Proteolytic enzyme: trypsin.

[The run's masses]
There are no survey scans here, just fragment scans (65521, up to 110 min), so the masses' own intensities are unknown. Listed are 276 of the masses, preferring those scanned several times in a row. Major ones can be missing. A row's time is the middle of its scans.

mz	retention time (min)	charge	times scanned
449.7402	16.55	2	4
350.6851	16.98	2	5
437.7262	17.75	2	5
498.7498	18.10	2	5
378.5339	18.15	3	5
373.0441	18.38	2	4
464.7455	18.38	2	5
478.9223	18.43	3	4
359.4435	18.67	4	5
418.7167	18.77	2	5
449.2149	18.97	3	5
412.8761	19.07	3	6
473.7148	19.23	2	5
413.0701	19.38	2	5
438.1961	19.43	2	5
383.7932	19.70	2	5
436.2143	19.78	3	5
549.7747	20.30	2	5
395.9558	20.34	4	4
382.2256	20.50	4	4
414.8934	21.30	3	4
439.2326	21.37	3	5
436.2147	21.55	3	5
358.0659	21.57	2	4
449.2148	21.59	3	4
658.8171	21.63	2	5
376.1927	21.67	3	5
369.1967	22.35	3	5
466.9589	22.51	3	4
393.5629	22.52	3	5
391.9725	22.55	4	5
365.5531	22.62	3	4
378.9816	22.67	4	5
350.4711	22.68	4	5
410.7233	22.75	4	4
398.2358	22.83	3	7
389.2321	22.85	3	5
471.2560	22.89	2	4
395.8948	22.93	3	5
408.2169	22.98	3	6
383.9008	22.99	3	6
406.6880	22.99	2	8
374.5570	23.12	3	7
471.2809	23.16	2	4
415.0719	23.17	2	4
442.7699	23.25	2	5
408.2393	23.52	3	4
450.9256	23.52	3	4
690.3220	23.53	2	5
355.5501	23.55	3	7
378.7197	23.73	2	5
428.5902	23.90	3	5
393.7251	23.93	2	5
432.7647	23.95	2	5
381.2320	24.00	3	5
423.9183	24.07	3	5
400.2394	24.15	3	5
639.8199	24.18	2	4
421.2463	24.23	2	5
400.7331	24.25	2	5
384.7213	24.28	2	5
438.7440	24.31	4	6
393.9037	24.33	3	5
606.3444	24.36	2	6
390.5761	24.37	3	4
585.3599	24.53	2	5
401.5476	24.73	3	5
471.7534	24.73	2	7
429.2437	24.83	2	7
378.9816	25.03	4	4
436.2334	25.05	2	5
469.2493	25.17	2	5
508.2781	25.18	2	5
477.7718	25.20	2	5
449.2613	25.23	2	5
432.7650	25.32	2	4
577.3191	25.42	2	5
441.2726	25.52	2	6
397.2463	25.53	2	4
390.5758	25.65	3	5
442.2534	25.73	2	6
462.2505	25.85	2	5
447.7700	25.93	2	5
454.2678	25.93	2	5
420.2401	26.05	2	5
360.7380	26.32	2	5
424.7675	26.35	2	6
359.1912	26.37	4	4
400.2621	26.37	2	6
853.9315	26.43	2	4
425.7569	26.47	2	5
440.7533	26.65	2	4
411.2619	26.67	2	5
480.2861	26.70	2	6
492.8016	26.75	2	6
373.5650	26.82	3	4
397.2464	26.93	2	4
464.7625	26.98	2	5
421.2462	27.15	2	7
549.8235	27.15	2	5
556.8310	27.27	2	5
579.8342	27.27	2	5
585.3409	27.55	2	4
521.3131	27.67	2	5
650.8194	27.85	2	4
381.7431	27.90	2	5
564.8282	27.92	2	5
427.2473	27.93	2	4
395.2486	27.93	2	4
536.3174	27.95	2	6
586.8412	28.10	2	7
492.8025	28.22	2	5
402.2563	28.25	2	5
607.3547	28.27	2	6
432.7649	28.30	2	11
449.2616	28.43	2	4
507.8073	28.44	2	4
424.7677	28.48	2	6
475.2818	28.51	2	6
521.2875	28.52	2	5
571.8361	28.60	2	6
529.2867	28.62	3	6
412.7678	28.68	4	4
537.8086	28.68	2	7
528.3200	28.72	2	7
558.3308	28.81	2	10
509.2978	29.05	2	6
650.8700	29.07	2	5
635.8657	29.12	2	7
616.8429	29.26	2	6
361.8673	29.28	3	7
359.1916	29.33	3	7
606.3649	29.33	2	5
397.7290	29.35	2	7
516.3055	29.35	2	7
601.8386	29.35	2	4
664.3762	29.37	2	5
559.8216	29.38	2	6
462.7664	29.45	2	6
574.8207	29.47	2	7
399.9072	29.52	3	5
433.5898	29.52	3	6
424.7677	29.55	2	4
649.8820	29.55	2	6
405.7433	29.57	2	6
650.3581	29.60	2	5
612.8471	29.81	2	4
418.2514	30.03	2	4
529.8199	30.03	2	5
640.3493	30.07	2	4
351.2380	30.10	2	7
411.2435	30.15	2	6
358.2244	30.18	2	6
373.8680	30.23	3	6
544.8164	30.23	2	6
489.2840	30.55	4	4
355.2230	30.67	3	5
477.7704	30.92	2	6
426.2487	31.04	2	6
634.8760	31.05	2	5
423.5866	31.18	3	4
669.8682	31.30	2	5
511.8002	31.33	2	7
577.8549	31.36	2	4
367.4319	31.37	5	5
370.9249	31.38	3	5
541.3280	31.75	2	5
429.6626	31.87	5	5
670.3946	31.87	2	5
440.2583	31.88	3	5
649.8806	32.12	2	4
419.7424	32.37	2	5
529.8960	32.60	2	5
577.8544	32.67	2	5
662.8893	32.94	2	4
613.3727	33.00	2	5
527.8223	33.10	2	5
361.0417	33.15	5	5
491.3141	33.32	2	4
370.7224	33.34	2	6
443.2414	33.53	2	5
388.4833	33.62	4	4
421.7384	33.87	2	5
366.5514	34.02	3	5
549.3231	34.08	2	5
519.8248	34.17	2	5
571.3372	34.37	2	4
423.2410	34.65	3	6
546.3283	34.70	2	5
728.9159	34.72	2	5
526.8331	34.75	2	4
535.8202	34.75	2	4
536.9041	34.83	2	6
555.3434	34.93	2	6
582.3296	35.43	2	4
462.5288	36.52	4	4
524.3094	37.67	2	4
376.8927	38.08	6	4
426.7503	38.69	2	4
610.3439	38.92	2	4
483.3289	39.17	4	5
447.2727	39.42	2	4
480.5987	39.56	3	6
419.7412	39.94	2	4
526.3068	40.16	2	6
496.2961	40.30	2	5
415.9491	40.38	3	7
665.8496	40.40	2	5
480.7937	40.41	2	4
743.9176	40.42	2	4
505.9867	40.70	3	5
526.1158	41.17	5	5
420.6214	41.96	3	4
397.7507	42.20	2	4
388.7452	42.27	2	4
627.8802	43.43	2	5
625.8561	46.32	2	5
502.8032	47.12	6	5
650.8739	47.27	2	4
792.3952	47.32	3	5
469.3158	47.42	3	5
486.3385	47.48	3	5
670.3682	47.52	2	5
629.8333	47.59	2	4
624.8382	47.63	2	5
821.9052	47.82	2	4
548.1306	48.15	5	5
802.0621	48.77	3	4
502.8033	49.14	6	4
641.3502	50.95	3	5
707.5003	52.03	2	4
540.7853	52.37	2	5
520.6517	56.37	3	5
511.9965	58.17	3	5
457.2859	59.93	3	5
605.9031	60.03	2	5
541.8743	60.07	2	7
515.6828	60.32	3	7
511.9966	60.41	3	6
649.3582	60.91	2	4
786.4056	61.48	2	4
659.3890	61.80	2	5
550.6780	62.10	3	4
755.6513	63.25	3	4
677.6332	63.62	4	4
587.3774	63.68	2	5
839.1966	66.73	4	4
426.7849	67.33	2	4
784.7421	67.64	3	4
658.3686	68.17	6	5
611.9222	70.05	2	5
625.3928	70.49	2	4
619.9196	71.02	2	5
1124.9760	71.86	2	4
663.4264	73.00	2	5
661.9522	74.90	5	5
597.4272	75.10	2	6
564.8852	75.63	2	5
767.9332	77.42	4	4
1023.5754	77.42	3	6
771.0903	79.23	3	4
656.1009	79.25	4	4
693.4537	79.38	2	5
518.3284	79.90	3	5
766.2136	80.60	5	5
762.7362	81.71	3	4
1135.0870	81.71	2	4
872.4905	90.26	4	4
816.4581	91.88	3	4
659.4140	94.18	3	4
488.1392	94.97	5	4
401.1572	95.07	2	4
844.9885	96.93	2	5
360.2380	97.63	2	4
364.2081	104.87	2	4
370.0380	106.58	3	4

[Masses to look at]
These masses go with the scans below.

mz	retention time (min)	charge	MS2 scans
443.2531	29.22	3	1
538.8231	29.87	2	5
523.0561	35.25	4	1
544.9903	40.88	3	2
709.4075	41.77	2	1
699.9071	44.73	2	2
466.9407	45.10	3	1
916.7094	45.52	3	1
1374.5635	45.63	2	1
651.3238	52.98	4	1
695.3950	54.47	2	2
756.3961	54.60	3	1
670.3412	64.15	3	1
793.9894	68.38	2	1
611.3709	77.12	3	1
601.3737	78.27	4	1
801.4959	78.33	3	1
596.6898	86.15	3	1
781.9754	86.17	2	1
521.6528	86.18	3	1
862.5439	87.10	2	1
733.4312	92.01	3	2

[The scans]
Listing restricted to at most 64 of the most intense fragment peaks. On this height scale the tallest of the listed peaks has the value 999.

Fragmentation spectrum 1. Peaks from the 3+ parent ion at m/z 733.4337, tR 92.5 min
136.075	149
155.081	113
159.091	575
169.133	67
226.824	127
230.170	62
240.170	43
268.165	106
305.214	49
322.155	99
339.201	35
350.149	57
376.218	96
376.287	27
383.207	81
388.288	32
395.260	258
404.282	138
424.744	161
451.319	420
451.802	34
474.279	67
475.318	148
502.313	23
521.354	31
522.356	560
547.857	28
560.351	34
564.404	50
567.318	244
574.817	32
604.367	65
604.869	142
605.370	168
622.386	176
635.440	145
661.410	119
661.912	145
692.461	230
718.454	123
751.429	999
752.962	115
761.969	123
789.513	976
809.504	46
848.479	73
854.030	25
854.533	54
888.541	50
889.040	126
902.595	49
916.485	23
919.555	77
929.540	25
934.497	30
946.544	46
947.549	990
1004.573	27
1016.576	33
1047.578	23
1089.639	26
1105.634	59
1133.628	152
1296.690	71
Sequences that fit:
1. (tmtpro)-VAFEPVWYLPGIAK(tmtpro) (99%)
Labelled peaks:
b4	751.429
b6	947.549
y5	789.513
W immonium	159.091
y2	522.356
y1	451.319
y5^2	395.260
y4	692.461
b3	622.386
b7	1133.628
Y immonium	136.075
b2	475.318
y3	635.440
b1	404.282
internal PG	155.081
internal LPG	268.165
internal WY-CO	322.155
internal PVW	383.207
a6	919.555
b5	848.479
b8	1296.690
a7	1105.634
internal WY	350.149
y6	902.595
tag ion	305.214
internal PGIA	339.201
y6^2	451.802
a1	376.287
b6-H2O	929.540

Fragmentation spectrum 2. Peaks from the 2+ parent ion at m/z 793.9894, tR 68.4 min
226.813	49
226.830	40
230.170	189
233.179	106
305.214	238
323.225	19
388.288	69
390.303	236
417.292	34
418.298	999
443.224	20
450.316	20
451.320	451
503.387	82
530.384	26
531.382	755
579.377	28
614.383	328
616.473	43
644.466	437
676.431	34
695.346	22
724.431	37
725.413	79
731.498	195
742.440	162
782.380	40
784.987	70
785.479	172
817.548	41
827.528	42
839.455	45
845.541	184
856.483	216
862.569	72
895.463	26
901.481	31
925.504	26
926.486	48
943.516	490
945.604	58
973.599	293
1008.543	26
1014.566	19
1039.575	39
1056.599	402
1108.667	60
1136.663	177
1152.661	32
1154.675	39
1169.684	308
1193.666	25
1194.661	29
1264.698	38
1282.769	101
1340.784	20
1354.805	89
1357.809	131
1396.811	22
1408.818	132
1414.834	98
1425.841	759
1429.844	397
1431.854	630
Sequences that fit:
1. (tmtpro)-LILSNQYK(tmtpro) (99%)
Labelled peaks:
b1	418.298
b2	531.382
y5	943.516
y1	451.320
b3	644.466
y6	1056.599
y2	614.383
y7	1169.684
b6	973.599
tag ion	305.214
a1	390.303
y4	856.483
b4	731.498
b5	845.541
b7	1136.663
prec-NH3^2	785.479
y3	742.440
a2	503.387
y3-NH3	725.413
prec-H2O^2	784.987
a7	1108.667
a6	945.604
y5-NH3	926.486
y4-NH3	839.455
a3	616.473
b5-H2O	827.528
a5	817.548
y6-NH3	1039.575
y3-H2O	724.431
y7-NH3	1152.661
y5-H2O	925.504
internal LSNQ	443.224

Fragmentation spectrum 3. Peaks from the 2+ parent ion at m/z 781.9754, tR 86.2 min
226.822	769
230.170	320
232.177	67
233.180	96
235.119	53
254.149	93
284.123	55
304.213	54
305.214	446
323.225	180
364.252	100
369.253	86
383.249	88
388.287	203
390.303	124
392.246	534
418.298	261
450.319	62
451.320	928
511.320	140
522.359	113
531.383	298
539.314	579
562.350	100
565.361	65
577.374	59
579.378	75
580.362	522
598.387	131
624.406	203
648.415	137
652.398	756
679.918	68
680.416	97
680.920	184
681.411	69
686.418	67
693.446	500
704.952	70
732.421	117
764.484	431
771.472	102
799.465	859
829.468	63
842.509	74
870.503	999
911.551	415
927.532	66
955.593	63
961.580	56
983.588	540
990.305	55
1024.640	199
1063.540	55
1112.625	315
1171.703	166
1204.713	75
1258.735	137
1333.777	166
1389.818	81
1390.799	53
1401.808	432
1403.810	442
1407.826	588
Sequences that fit:
1. (tmtpro)-SFLFAIEK(tmtpro) (99%)
Labelled peaks:
b5	870.503
y1	451.320
b4	799.465
b3	652.398
b2	539.314
b6	983.588
b1	392.246
y2	580.362
y3	693.446
tag ion	305.214
y4	764.484
y5	911.551
b7	1112.625
a3	624.406
y6	1024.640
y7	1171.703
a2	511.320
a4	771.472
a1	364.252
y2-H2O	562.350
a5	842.509
a6	955.593

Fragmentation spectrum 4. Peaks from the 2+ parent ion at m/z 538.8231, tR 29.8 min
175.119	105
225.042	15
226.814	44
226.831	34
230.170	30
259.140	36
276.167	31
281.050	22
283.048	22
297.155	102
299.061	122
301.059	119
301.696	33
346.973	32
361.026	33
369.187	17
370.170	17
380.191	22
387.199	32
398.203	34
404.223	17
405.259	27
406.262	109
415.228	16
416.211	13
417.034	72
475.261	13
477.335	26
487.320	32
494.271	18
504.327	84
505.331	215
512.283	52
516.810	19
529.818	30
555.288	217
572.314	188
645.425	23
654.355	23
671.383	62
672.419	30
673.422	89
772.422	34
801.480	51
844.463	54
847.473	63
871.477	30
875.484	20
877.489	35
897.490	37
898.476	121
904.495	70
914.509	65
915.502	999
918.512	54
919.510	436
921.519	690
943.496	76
Sequences that fit:
1. (tmtpro)-TVPAQTR (99%)
Labelled peaks:
y5-NH3	555.288
b2	505.331
y5	572.314
b1	406.262
y1	175.119
internal PAQ	297.155
b4	673.422
y6	671.383
b5	801.480
y2-NH3	259.140
internal PAQT	398.203
b2-H2O	487.320
y3-NH3	387.199
y2	276.167
prec-H2O^2	529.818
a2	477.335
a4	645.425
y6-NH3	654.355
y3	404.223
y4	475.261

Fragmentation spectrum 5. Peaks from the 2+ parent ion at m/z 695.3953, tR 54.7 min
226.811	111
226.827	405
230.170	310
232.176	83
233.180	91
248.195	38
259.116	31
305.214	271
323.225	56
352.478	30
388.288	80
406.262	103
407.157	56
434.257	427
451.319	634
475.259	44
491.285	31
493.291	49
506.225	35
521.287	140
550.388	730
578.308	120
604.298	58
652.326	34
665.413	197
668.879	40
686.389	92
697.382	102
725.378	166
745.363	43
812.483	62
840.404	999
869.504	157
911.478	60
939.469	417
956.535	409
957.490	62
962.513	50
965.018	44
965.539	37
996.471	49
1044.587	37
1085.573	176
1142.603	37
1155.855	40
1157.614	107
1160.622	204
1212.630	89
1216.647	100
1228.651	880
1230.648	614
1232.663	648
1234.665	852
Sequences that fit:
1. (tmtpro)-ESGFDVK(tmtpro) (99%)
Labelled peaks:
b5	840.404
y2	550.388
y1	451.319
b1	434.257
b6	939.469
y6	956.535
tag ion	305.214
y3	665.413
b4	725.378
y5	869.504
b2	521.287
b3	578.308
a1	406.262
a4	697.382
prec-H2O^2	686.389
y4	812.483
a6	911.478
internal SGFD	407.157
a2	493.291

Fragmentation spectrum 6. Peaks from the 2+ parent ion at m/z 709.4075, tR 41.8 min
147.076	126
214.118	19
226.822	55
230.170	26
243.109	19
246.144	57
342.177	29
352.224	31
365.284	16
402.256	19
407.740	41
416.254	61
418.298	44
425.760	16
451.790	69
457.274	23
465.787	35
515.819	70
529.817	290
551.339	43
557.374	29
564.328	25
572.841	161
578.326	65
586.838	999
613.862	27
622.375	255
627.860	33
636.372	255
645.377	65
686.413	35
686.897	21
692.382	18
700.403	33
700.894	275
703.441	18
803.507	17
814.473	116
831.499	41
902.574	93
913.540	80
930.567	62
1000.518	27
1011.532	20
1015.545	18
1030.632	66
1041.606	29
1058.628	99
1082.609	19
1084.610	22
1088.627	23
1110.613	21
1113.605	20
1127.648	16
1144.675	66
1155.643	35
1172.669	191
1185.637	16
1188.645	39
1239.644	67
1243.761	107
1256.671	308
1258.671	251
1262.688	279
Sequences that fit:
1. (tmtpro)-LREQVQNVQ (99%)
Labelled peaks:
b7^2	586.838
b6^2	529.817
prec-NH3^2	700.894
b8^2	636.372
b7	1172.669
y1	147.076
b4-NH3	814.473
b6	1058.628
a5	902.574
b5-NH3	913.540
a7	1144.675
a6	1030.632
b7-NH3^2	578.326
b5	930.567
b4^2	416.254
y2	246.144
b1	418.298
b4	831.499
b4-NH3^2	407.740
b3-NH3	686.413
b7-NH3	1155.643
b5^2	465.787
b8-NH3^2	627.860
prec-H2O^2	700.403
y3-H2O	342.177
b6-NH3	1041.606
b2-NH3	557.374
y8	1000.518
b5-NH3^2	457.274
internal NV	214.118
internal QN	243.109
b3	703.441
a4	803.507

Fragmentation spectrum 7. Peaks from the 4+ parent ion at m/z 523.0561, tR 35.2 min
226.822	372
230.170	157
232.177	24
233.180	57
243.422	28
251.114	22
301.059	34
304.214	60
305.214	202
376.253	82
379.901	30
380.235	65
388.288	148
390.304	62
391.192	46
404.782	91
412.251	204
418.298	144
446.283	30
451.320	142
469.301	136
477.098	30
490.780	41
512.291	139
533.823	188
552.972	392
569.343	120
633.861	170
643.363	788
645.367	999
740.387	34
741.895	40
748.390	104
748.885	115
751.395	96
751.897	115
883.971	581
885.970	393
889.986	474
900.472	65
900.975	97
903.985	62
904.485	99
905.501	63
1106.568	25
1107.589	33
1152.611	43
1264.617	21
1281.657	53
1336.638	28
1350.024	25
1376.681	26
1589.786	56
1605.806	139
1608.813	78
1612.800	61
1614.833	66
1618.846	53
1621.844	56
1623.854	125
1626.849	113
Sequences that fit:
1. (tmtpro)-AK(tmtpro)EEAESERK(tmtpro) (99%)
Labelled peaks:
y4^2	412.251
tag ion	305.214
b4^2	533.823
b6^2	633.861
y1	451.320
y6^2	512.291
b3^2	469.301
b5^2	569.343
b2^2	404.782
b1	376.253
y2^2	304.214
y8	1281.657
y7	1152.611
b8^2	741.895
y8-NH3	1264.617

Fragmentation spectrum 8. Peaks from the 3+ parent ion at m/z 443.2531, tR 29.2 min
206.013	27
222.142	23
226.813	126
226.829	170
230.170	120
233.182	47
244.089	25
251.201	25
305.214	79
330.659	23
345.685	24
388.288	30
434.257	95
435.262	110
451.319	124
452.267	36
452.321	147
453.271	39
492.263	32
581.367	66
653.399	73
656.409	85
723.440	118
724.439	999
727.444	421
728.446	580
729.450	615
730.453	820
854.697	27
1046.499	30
Sequences that fit: no confident match

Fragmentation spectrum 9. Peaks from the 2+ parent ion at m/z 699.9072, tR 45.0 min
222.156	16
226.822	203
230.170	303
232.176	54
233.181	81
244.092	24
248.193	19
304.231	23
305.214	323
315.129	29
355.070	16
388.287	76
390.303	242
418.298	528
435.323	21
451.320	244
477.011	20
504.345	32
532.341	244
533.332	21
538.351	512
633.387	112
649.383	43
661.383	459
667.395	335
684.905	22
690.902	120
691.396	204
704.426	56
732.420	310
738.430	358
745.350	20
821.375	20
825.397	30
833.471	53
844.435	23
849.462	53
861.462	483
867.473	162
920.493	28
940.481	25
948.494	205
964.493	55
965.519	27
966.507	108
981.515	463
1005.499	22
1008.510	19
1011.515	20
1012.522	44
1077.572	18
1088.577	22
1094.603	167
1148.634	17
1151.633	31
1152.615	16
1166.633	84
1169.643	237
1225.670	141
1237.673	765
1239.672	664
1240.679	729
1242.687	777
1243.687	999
Sequences that fit:
1. (tmtpro)-LNEAESK(tmtpro) (95%)
Labelled peaks:
b1	418.298
y2	538.351
b5	861.462
y6	981.515
b3	661.383
y4	738.430
y3	667.395
tag ion	305.214
b4	732.420
y1	451.320
b2	532.341
a1	390.303
b6	948.494
prec-NH3^2	691.396
y5	867.473
prec-H2O^2	690.902
a3	633.387
a4	704.426
y6-NH3	964.493
a5	833.471
y5-H2O	849.462
y3-H2O	649.383
a2	504.345
internal NEA	315.129
a6	920.493
internal NE	244.092
b5-NH3	844.435

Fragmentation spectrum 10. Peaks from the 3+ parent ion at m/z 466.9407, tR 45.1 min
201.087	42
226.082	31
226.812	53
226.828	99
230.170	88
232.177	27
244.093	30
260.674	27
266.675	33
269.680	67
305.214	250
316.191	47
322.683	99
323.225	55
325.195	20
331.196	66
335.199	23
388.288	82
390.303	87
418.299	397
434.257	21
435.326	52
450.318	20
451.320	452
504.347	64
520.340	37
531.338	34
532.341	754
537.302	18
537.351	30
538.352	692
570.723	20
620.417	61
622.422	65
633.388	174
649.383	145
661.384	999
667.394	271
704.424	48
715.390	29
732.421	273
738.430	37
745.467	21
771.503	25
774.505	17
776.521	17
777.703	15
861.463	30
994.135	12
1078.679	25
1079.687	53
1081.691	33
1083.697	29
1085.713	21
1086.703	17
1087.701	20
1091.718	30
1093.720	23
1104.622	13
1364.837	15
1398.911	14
The same neutral mass as scan 9, at another charge and at about the same time. The peaks in common include that scan's b2, b3, b4, b5, y1, y2, y3 and y4.
Sequences that fit:
1. (tmtpro)-LNEAESK(tmtpro) (90%)
Labelled peaks:
b3	661.384
b2	532.341
y2	538.352
y1	451.320
b1	418.299
b4	732.421
y3	667.394
tag ion	305.214
a3	633.388
y3-H2O	649.383
a1	390.303
y2^2	269.680
a2	504.347
a4	704.424
internal EA	201.087
y4	738.430
y2-H2O	520.340
internal NE-H2O	226.082
internal NE	244.093
b5	861.463
b4-NH3	715.390
y2-H2O^2	260.674
y3-H2O^2	325.195

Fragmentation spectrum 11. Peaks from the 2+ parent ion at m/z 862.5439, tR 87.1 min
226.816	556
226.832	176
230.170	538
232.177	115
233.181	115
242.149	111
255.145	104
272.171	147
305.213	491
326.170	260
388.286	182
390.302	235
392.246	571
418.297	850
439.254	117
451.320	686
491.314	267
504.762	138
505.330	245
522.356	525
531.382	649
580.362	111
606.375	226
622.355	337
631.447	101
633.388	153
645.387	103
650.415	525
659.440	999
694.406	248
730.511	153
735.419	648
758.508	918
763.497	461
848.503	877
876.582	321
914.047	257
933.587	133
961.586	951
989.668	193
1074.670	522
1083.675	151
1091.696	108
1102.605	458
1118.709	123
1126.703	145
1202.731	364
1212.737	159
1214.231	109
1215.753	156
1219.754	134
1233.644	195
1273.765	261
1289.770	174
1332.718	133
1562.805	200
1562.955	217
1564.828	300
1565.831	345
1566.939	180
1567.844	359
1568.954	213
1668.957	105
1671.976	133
Sequences that fit:
1. (tmtpro)-SLTELLLQAK(tmtpro) (99%)
Labelled peaks:
b6	961.586
b5	848.503
y1	451.320
b4	735.419
b1	392.246
y2	522.356
y3	650.415
b7	1074.670
tag ion	305.213
y4	763.497
b8	1202.731
y5	876.582
b9	1273.765
b2	505.330
b3	606.375
y6	989.668
y3-NH3	633.388
y8	1219.754
a6	933.587
y7	1118.709

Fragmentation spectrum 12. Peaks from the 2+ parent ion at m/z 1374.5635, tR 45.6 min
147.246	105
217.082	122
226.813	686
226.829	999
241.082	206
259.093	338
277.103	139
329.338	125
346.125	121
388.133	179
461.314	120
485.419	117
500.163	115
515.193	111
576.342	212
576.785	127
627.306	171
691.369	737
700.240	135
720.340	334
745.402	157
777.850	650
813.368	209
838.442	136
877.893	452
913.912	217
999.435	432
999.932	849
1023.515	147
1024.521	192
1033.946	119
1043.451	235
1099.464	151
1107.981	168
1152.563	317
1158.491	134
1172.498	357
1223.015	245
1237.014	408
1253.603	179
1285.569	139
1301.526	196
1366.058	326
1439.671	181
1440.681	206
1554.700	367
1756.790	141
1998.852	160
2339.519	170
Sequences that fit:
1. (tmtpro)-RDDFANETADDAEAGDSEEEEE (99%)
Labelled peaks:
b16^2 M+1	999.932
b3	691.369
b11^2	777.850
b13^2	877.893
b16^2	999.435
b11	1554.700
y2-H2O	259.093
prec-NH3^2	1366.058
b7	1152.563
b2	576.342
b12^2	813.368
b10 M+1	1440.681
b10	1439.671
b8	1253.603
y3-H2O	388.133
b6	1023.515
y2	277.103
b4	838.442
internal SE	217.082
internal SEE	346.125
b1	461.314
b17-H2O^2	1033.946

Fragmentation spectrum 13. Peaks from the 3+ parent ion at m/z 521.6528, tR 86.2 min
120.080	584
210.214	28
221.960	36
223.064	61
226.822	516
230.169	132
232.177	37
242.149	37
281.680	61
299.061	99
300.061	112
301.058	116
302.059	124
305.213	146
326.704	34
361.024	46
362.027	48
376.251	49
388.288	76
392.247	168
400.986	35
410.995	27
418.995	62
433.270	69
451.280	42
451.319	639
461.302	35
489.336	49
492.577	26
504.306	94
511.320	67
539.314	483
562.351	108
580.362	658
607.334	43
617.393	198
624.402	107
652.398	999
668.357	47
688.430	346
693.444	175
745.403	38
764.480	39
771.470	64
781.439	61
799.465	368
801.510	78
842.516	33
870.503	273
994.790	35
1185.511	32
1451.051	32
Same neutral mass as scan 3, at another charge and at about the same time. The peaks in common include that scan's b2, b3, b4, b5, y1, y2, y3 and y4.
Sequences that fit:
1. (tmtpro)-SFLFAIEK(tmtpro) (99%)
Labelled peaks:
b3	652.398
y2	580.362
y1	451.319
F immonium	120.080
b2	539.314
b4	799.465
b5	870.503
y3	693.444
b1	392.247
tag ion	305.213
y2-H2O	562.351
a3	624.402
y6-NH3^2	504.306
a2	511.320
a4	771.470
y2-H2O^2	281.680
y4	764.480

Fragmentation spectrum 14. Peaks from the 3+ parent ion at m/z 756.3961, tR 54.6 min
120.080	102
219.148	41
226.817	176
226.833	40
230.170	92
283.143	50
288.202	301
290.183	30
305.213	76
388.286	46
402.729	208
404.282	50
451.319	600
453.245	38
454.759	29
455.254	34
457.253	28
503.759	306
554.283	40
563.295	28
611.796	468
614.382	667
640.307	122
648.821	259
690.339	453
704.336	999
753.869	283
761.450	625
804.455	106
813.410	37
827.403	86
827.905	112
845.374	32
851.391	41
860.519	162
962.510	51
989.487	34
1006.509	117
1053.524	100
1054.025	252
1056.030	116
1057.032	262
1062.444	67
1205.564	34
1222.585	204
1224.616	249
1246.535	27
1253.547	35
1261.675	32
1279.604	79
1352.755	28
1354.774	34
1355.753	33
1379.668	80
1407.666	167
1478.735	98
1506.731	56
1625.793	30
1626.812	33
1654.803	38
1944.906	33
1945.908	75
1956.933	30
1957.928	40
Sequences that fit:
1. (tmtpro)-VREDSDTDGQVFYK(tmtpro) (99%)
Labelled peaks:
b10^2	704.336
y2	614.382
y3	761.450
y1	451.319
b8^2	611.796
b6^2	503.759
b11^2	753.869
b4^2	402.729
b8	1222.585
b10	1407.666
y4	860.519
b9^2	640.307
b6	1006.509
b12^2 M+1	827.905
b4	804.455
F immonium	120.080
a11	1478.735
b12^2	827.403
a10	1379.668
b9	1279.604
tag ion	305.213
b11	1506.731
b1	404.282
b7^2	554.283
b8-NH3	1205.564
b6-NH3	989.487
y8	1261.675

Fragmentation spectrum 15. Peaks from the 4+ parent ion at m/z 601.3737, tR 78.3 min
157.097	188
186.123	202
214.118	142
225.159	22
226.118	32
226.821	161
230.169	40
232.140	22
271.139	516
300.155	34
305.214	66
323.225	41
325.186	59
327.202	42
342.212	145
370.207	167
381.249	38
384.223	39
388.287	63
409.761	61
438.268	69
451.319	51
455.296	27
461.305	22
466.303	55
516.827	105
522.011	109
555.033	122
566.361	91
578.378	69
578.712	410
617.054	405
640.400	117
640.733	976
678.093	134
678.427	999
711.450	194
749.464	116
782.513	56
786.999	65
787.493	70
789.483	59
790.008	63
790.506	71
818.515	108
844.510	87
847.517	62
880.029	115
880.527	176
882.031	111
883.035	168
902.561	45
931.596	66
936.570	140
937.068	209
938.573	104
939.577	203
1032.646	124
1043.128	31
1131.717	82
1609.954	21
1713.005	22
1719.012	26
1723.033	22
Sequences that fit:
1. GVNVLADAVK(tmtpro)VTLGPK(tmtpro)GR (99%)
Labelled peaks:
y14^3	678.427
y13^3	640.733
b3	271.139
y11^3	578.712
y12^3	617.054
internal VN-CO	186.123
y15^3	711.450
b2	157.097
b4	370.207
a4	342.212
internal VN	214.118
y7	1032.646
y10^3	555.033
y16^3	749.464
y9^3	522.011
y5	818.515
y7^2	516.827
y8^2	566.361
y8	1131.717
tag ion	305.214
y6	931.596
y5^2	409.761
y9^2	782.513
y6^2	466.303
internal NVL	327.202
y4^2	381.249
internal LAD	300.155
y2	232.140

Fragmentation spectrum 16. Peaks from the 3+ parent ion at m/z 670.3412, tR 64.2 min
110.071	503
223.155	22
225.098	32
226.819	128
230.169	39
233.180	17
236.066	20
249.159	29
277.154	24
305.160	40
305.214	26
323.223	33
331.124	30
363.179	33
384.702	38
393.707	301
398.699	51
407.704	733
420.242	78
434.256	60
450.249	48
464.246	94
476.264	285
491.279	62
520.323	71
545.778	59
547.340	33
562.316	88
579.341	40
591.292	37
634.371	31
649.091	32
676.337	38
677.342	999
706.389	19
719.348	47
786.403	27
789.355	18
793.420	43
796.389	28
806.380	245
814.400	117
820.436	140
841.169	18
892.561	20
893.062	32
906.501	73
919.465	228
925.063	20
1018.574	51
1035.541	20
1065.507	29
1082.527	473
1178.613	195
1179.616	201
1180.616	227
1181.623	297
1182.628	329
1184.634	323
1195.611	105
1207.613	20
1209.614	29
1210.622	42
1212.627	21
Sequences that fit:
1. (tmtpro)-DAADHIYLSQDLGMR (99%)
Labelled peaks:
b4	677.342
b5^2	407.704
H immonium	110.071
y9	1082.527
y4	476.264
y7	806.380
y8	919.465
b5	814.400
y10	1195.611
b6^2	464.246
b3	562.316
b1	420.242
b2	491.279
b7^2	545.778
b5-H2O^2	398.699
y6	719.348
y5	591.292
y3	363.179
internal SQD	331.124
y9-NH3	1065.507
internal IY-CO	249.159
b5-H2O	796.389
a5	786.403
tag ion	305.214
internal IY	277.154
y7-NH3	789.355
Another precursor seems to contribute: (tmtpro)-ELSGEVVFR (2+, m/z 670.38): y4 520.323, b2 547.340, b3 634.371, y6 706.389, y7 793.420, b5 820.436, y8 906.501, b7 1018.574

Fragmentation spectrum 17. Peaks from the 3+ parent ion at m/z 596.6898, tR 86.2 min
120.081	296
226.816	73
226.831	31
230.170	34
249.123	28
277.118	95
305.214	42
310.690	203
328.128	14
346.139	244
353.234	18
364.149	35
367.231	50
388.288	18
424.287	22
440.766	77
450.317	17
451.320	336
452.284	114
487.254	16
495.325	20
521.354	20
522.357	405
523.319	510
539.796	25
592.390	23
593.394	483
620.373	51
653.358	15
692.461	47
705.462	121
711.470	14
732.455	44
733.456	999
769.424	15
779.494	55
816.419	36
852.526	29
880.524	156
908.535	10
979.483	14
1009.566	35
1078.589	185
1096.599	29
Sequences that fit:
1. (tmtpro)-FAPIFESVAAK(tmtpro) (99%)
Labelled peaks:
b4	733.456
b2	523.319
y3	593.394
y2	522.357
y1	451.320
F immonium	120.081
internal FES-H2O	346.139
b7-H2O	1078.589
b5	880.524
a4	705.462
b1	452.284
internal FE	277.118
y5	779.494
b3	620.373
y4	692.461
tag ion	305.214
b6	1009.566
internal FES	364.149
b7	1096.599
a5	852.526
internal FE-CO	249.123
a1	424.287
a2	495.325
internal PIFE	487.254
y6	908.535

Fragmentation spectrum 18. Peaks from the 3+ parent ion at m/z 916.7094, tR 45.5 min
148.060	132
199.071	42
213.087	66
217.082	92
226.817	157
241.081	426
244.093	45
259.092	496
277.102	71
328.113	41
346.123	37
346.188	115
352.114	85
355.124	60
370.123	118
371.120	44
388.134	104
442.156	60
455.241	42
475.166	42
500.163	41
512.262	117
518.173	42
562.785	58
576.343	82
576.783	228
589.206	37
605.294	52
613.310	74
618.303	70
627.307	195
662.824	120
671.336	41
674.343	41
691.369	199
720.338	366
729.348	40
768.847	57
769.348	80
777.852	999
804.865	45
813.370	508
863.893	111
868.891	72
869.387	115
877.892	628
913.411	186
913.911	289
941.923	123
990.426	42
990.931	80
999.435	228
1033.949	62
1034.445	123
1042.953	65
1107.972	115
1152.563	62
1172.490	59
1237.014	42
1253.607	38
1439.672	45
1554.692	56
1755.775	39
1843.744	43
The same neutral mass as scan 12, at another charge and at about the same time. Recurring here: scan 12's b8, b10, b11, b11^2, b12^2, b13^2, b16^2 and y2.
Sequences that fit:
1. (tmtpro)-RDDFANETADDAEAGDSEEEEE (99%)
Labelled peaks:
b11^2	777.852
b13^2	877.892
b12^2	813.370
y2-H2O	259.092
b10^2	720.338
b14^2 M+1	913.911
b7^2	576.783
b16^2	999.435
b3	691.369
b8^2	627.307
b14^2	913.411
y1	148.060
b17-NH3^2	1034.445
b15^2	941.923
b9^2	662.824
b6^2	512.262
b13-H2O^2 M+1	869.387
b3^2	346.188
y3-H2O	388.134
internal SE	217.082
b2	576.343
b11-H2O^2 M+1	769.348
b16-H2O^2 M+1	990.931
b13-H2O^2	868.891
y2	277.102
b8-H2O^2	618.303
b17^2	1042.953
b7	1152.563
b17-H2O^2	1033.949
b11-H2O^2	768.847
b11	1554.692
internal NE	244.093
b10	1439.672
b12-NH3^2	804.865
b16-H2O^2	990.426
internal SEEE	475.166
b5^2	455.241
internal SE-H2O	199.071
internal SEE-H2O	328.113
b3-NH3	674.343
b8	1253.607
internal SEE	346.123

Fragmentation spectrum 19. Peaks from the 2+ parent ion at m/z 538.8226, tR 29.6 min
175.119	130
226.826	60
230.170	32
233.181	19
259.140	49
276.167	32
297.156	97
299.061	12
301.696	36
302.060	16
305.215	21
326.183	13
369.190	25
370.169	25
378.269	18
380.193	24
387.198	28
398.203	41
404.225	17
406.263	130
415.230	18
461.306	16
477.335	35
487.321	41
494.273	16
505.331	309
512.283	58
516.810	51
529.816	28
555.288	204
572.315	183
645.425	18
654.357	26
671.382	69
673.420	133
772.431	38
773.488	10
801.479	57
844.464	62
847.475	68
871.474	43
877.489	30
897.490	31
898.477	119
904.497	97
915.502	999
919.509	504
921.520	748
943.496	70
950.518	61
Same precursor as scan 4 and at about the same time. The peaks in common include scan 4's b2, b4, b5, y1, y2, y3, y5 and y6.
Sequences that fit:
1. (tmtpro)-TVPAQTR (99%)
Labelled peaks:
b2	505.331
y5-NH3	555.288
y5	572.315
b4	673.420
b1	406.263
y1	175.119
internal PAQ	297.156
y6	671.382
b5	801.479
y2-NH3	259.140
internal PAQT	398.203
b2-H2O	487.321
a2	477.335
y2	276.167
y3-NH3	387.198
prec-H2O^2	529.816
y6-NH3	654.357
tag ion	305.215
a1	378.269
a4	645.425
y3	404.225
a5	773.488

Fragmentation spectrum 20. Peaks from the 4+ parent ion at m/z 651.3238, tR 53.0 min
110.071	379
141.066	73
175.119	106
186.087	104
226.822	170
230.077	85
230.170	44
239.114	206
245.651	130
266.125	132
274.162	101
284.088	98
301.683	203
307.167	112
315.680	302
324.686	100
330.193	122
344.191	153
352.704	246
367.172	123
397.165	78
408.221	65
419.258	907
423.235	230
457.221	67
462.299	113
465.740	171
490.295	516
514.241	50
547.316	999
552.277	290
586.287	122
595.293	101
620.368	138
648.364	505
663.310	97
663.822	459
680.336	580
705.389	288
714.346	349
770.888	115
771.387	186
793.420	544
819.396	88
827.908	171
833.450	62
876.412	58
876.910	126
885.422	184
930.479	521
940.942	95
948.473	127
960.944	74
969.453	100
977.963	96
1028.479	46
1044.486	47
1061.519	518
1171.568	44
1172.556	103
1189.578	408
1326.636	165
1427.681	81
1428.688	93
Sequences that fit:
1. (tmtpro)-NAGTGQDNLTHQMHLQETFR (99%)
Labelled peaks:
b3	547.316
b1	419.258
y5	680.336
y6	793.420
y7	930.479
y8	1061.519
b2	490.295
b4	648.364
y10^2	663.822
y9	1189.578
H immonium	110.071
y11^2	714.346
y4	552.277
b5	705.389
y3	423.235
internal TH	239.114
b12^2	771.387
y14^2	885.422
y7^2	465.740
y13^2	827.908
y10	1326.636
a4	620.368
internal HQ	266.125
b7	948.473
y14-NH3^2	876.910
internal THQ	367.172
y9-H2O^2	586.287
y12^2	770.888
a2	462.299
y1	175.119
internal GQ	186.087
y9-NH3	1172.556
y9^2	595.293
y16-NH3^2	969.453
y5-NH3	663.310
y16^2	977.963
y15-NH3^2	940.942
y11 M+1	1428.688
y13-NH3^2	819.396
internal DN	230.077
y11	1427.681
internal HQM	397.165
b6	833.450
y14-H2O^2	876.412
y17^2	1028.479
y9-H2O	1171.568

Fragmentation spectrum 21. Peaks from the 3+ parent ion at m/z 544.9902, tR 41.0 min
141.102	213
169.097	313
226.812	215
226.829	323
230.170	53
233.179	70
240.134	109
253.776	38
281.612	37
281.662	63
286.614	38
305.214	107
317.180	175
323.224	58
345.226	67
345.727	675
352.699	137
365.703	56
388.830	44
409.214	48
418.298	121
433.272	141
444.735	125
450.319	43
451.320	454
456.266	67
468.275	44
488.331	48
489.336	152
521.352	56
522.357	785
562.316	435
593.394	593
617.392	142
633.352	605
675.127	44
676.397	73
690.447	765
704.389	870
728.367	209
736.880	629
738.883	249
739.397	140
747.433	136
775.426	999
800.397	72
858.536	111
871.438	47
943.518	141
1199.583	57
Sequences that fit:
1. (tmtpro)-QEAAAPAPAAK(tmtpro) (99%)
Labelled peaks:
b5	775.426
b4	704.389
y2	522.357
y4	690.447
y4^2	345.727
b3	633.352
y3	593.394
y1	451.320
b2	562.316
internal AP	169.097
internal AP-CO	141.102
b1	433.272
b7	943.518
a5	747.433
y6	858.536
internal AAP	240.134
tag ion	305.214
a4	676.397

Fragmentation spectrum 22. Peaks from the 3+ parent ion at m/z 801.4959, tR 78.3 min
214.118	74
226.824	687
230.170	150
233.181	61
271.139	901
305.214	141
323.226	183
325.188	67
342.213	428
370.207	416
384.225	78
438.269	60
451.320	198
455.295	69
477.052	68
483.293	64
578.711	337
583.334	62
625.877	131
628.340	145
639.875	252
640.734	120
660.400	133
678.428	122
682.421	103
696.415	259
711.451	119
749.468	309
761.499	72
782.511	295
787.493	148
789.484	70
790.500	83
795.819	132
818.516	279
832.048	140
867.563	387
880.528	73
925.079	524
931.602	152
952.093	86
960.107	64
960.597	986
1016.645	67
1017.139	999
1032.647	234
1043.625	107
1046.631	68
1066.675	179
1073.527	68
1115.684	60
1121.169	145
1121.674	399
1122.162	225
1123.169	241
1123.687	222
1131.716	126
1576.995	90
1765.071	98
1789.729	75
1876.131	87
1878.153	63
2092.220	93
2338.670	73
The same neutral mass as scan 15, at another charge and at about the same time. Recurring here: that scan's b4, y5, y6, y7, y8, y9^2, y15^3 and y16^3.
Sequences that fit:
1. GVNVLADAVK(tmtpro)VTLGPK(tmtpro)GR (99%)
Labelled peaks:
y14^2	1017.139
y13^2	960.597
b3	271.139
y12^2	925.079
a4	342.213
b4	370.207
y11^2	867.563
y16^3	749.468
y9^2	782.511
y5	818.516
y7	1032.647
y16^2	1123.687
y15^2	1066.675
y6	931.602
tag ion	305.214
y10^2	832.048
prec-NH3^3	795.819
y8	1131.716
y15^3	711.451
y13-NH3^2	952.093
internal VN	214.118
y4	761.499
a5	455.295
b5	483.293

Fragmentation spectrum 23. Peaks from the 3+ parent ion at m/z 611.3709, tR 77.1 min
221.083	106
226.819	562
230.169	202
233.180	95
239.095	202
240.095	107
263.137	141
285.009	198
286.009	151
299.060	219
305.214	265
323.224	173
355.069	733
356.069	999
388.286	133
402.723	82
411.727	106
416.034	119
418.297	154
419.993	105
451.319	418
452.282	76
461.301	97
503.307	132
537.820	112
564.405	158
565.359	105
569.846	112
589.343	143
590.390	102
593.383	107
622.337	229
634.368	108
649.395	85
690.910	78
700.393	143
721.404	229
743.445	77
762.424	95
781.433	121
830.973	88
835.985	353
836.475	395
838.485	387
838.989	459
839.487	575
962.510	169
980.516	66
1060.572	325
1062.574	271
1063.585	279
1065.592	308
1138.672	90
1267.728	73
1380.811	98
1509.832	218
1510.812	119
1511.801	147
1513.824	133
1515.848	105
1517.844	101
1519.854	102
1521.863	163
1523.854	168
Sequences that fit:
1. (tmtpro)-FIESMVTIRK(tmtpro) (90%)
Labelled peaks:
y1	451.319
tag ion	305.214
b4	781.433
y7^2	569.846
y8^2	634.368
b2	565.359
y2-NH3	590.390
y9	1380.811
y7	1138.672
y9^2	690.910
b1	452.282
y8	1267.728

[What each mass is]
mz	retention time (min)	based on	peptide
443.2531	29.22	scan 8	unknown
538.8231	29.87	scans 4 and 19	(tmtpro)-TVPAQTR
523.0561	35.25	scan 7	(tmtpro)-AK(tmtpro)EEAESERK(tmtpro)
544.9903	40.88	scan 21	(tmtpro)-QEAAAPAPAAK(tmtpro)
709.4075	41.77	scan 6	(tmtpro)-LREQVQNVQ
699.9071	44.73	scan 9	(tmtpro)-LNEAESK(tmtpro)
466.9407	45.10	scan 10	(tmtpro)-LNEAESK(tmtpro)
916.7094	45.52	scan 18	(tmtpro)-RDDFANETADDAEAGDSEEEEE
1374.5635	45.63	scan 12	(tmtpro)-RDDFANETADDAEAGDSEEEEE
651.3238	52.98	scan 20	(tmtpro)-NAGTGQDNLTHQMHLQETFR
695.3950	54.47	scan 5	(tmtpro)-ESGFDVK(tmtpro)
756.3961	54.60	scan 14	(tmtpro)-VREDSDTDGQVFYK(tmtpro)
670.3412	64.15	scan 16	(tmtpro)-DAADHIYLSQDLGMR
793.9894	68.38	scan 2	(tmtpro)-LILSNQYK(tmtpro)
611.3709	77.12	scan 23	(tmtpro)-FIESMVTIRK(tmtpro)
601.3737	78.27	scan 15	GVNVLADAVK(tmtpro)VTLGPK(tmtpro)GR
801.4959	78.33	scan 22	GVNVLADAVK(tmtpro)VTLGPK(tmtpro)GR
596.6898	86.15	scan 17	(tmtpro)-FAPIFESVAAK(tmtpro)
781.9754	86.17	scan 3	(tmtpro)-SFLFAIEK(tmtpro)
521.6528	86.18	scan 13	(tmtpro)-SFLFAIEK(tmtpro)
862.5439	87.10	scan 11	(tmtpro)-SLTELLLQAK(tmtpro)
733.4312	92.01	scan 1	(tmtpro)-VAFEPVWYLPGIAK(tmtpro)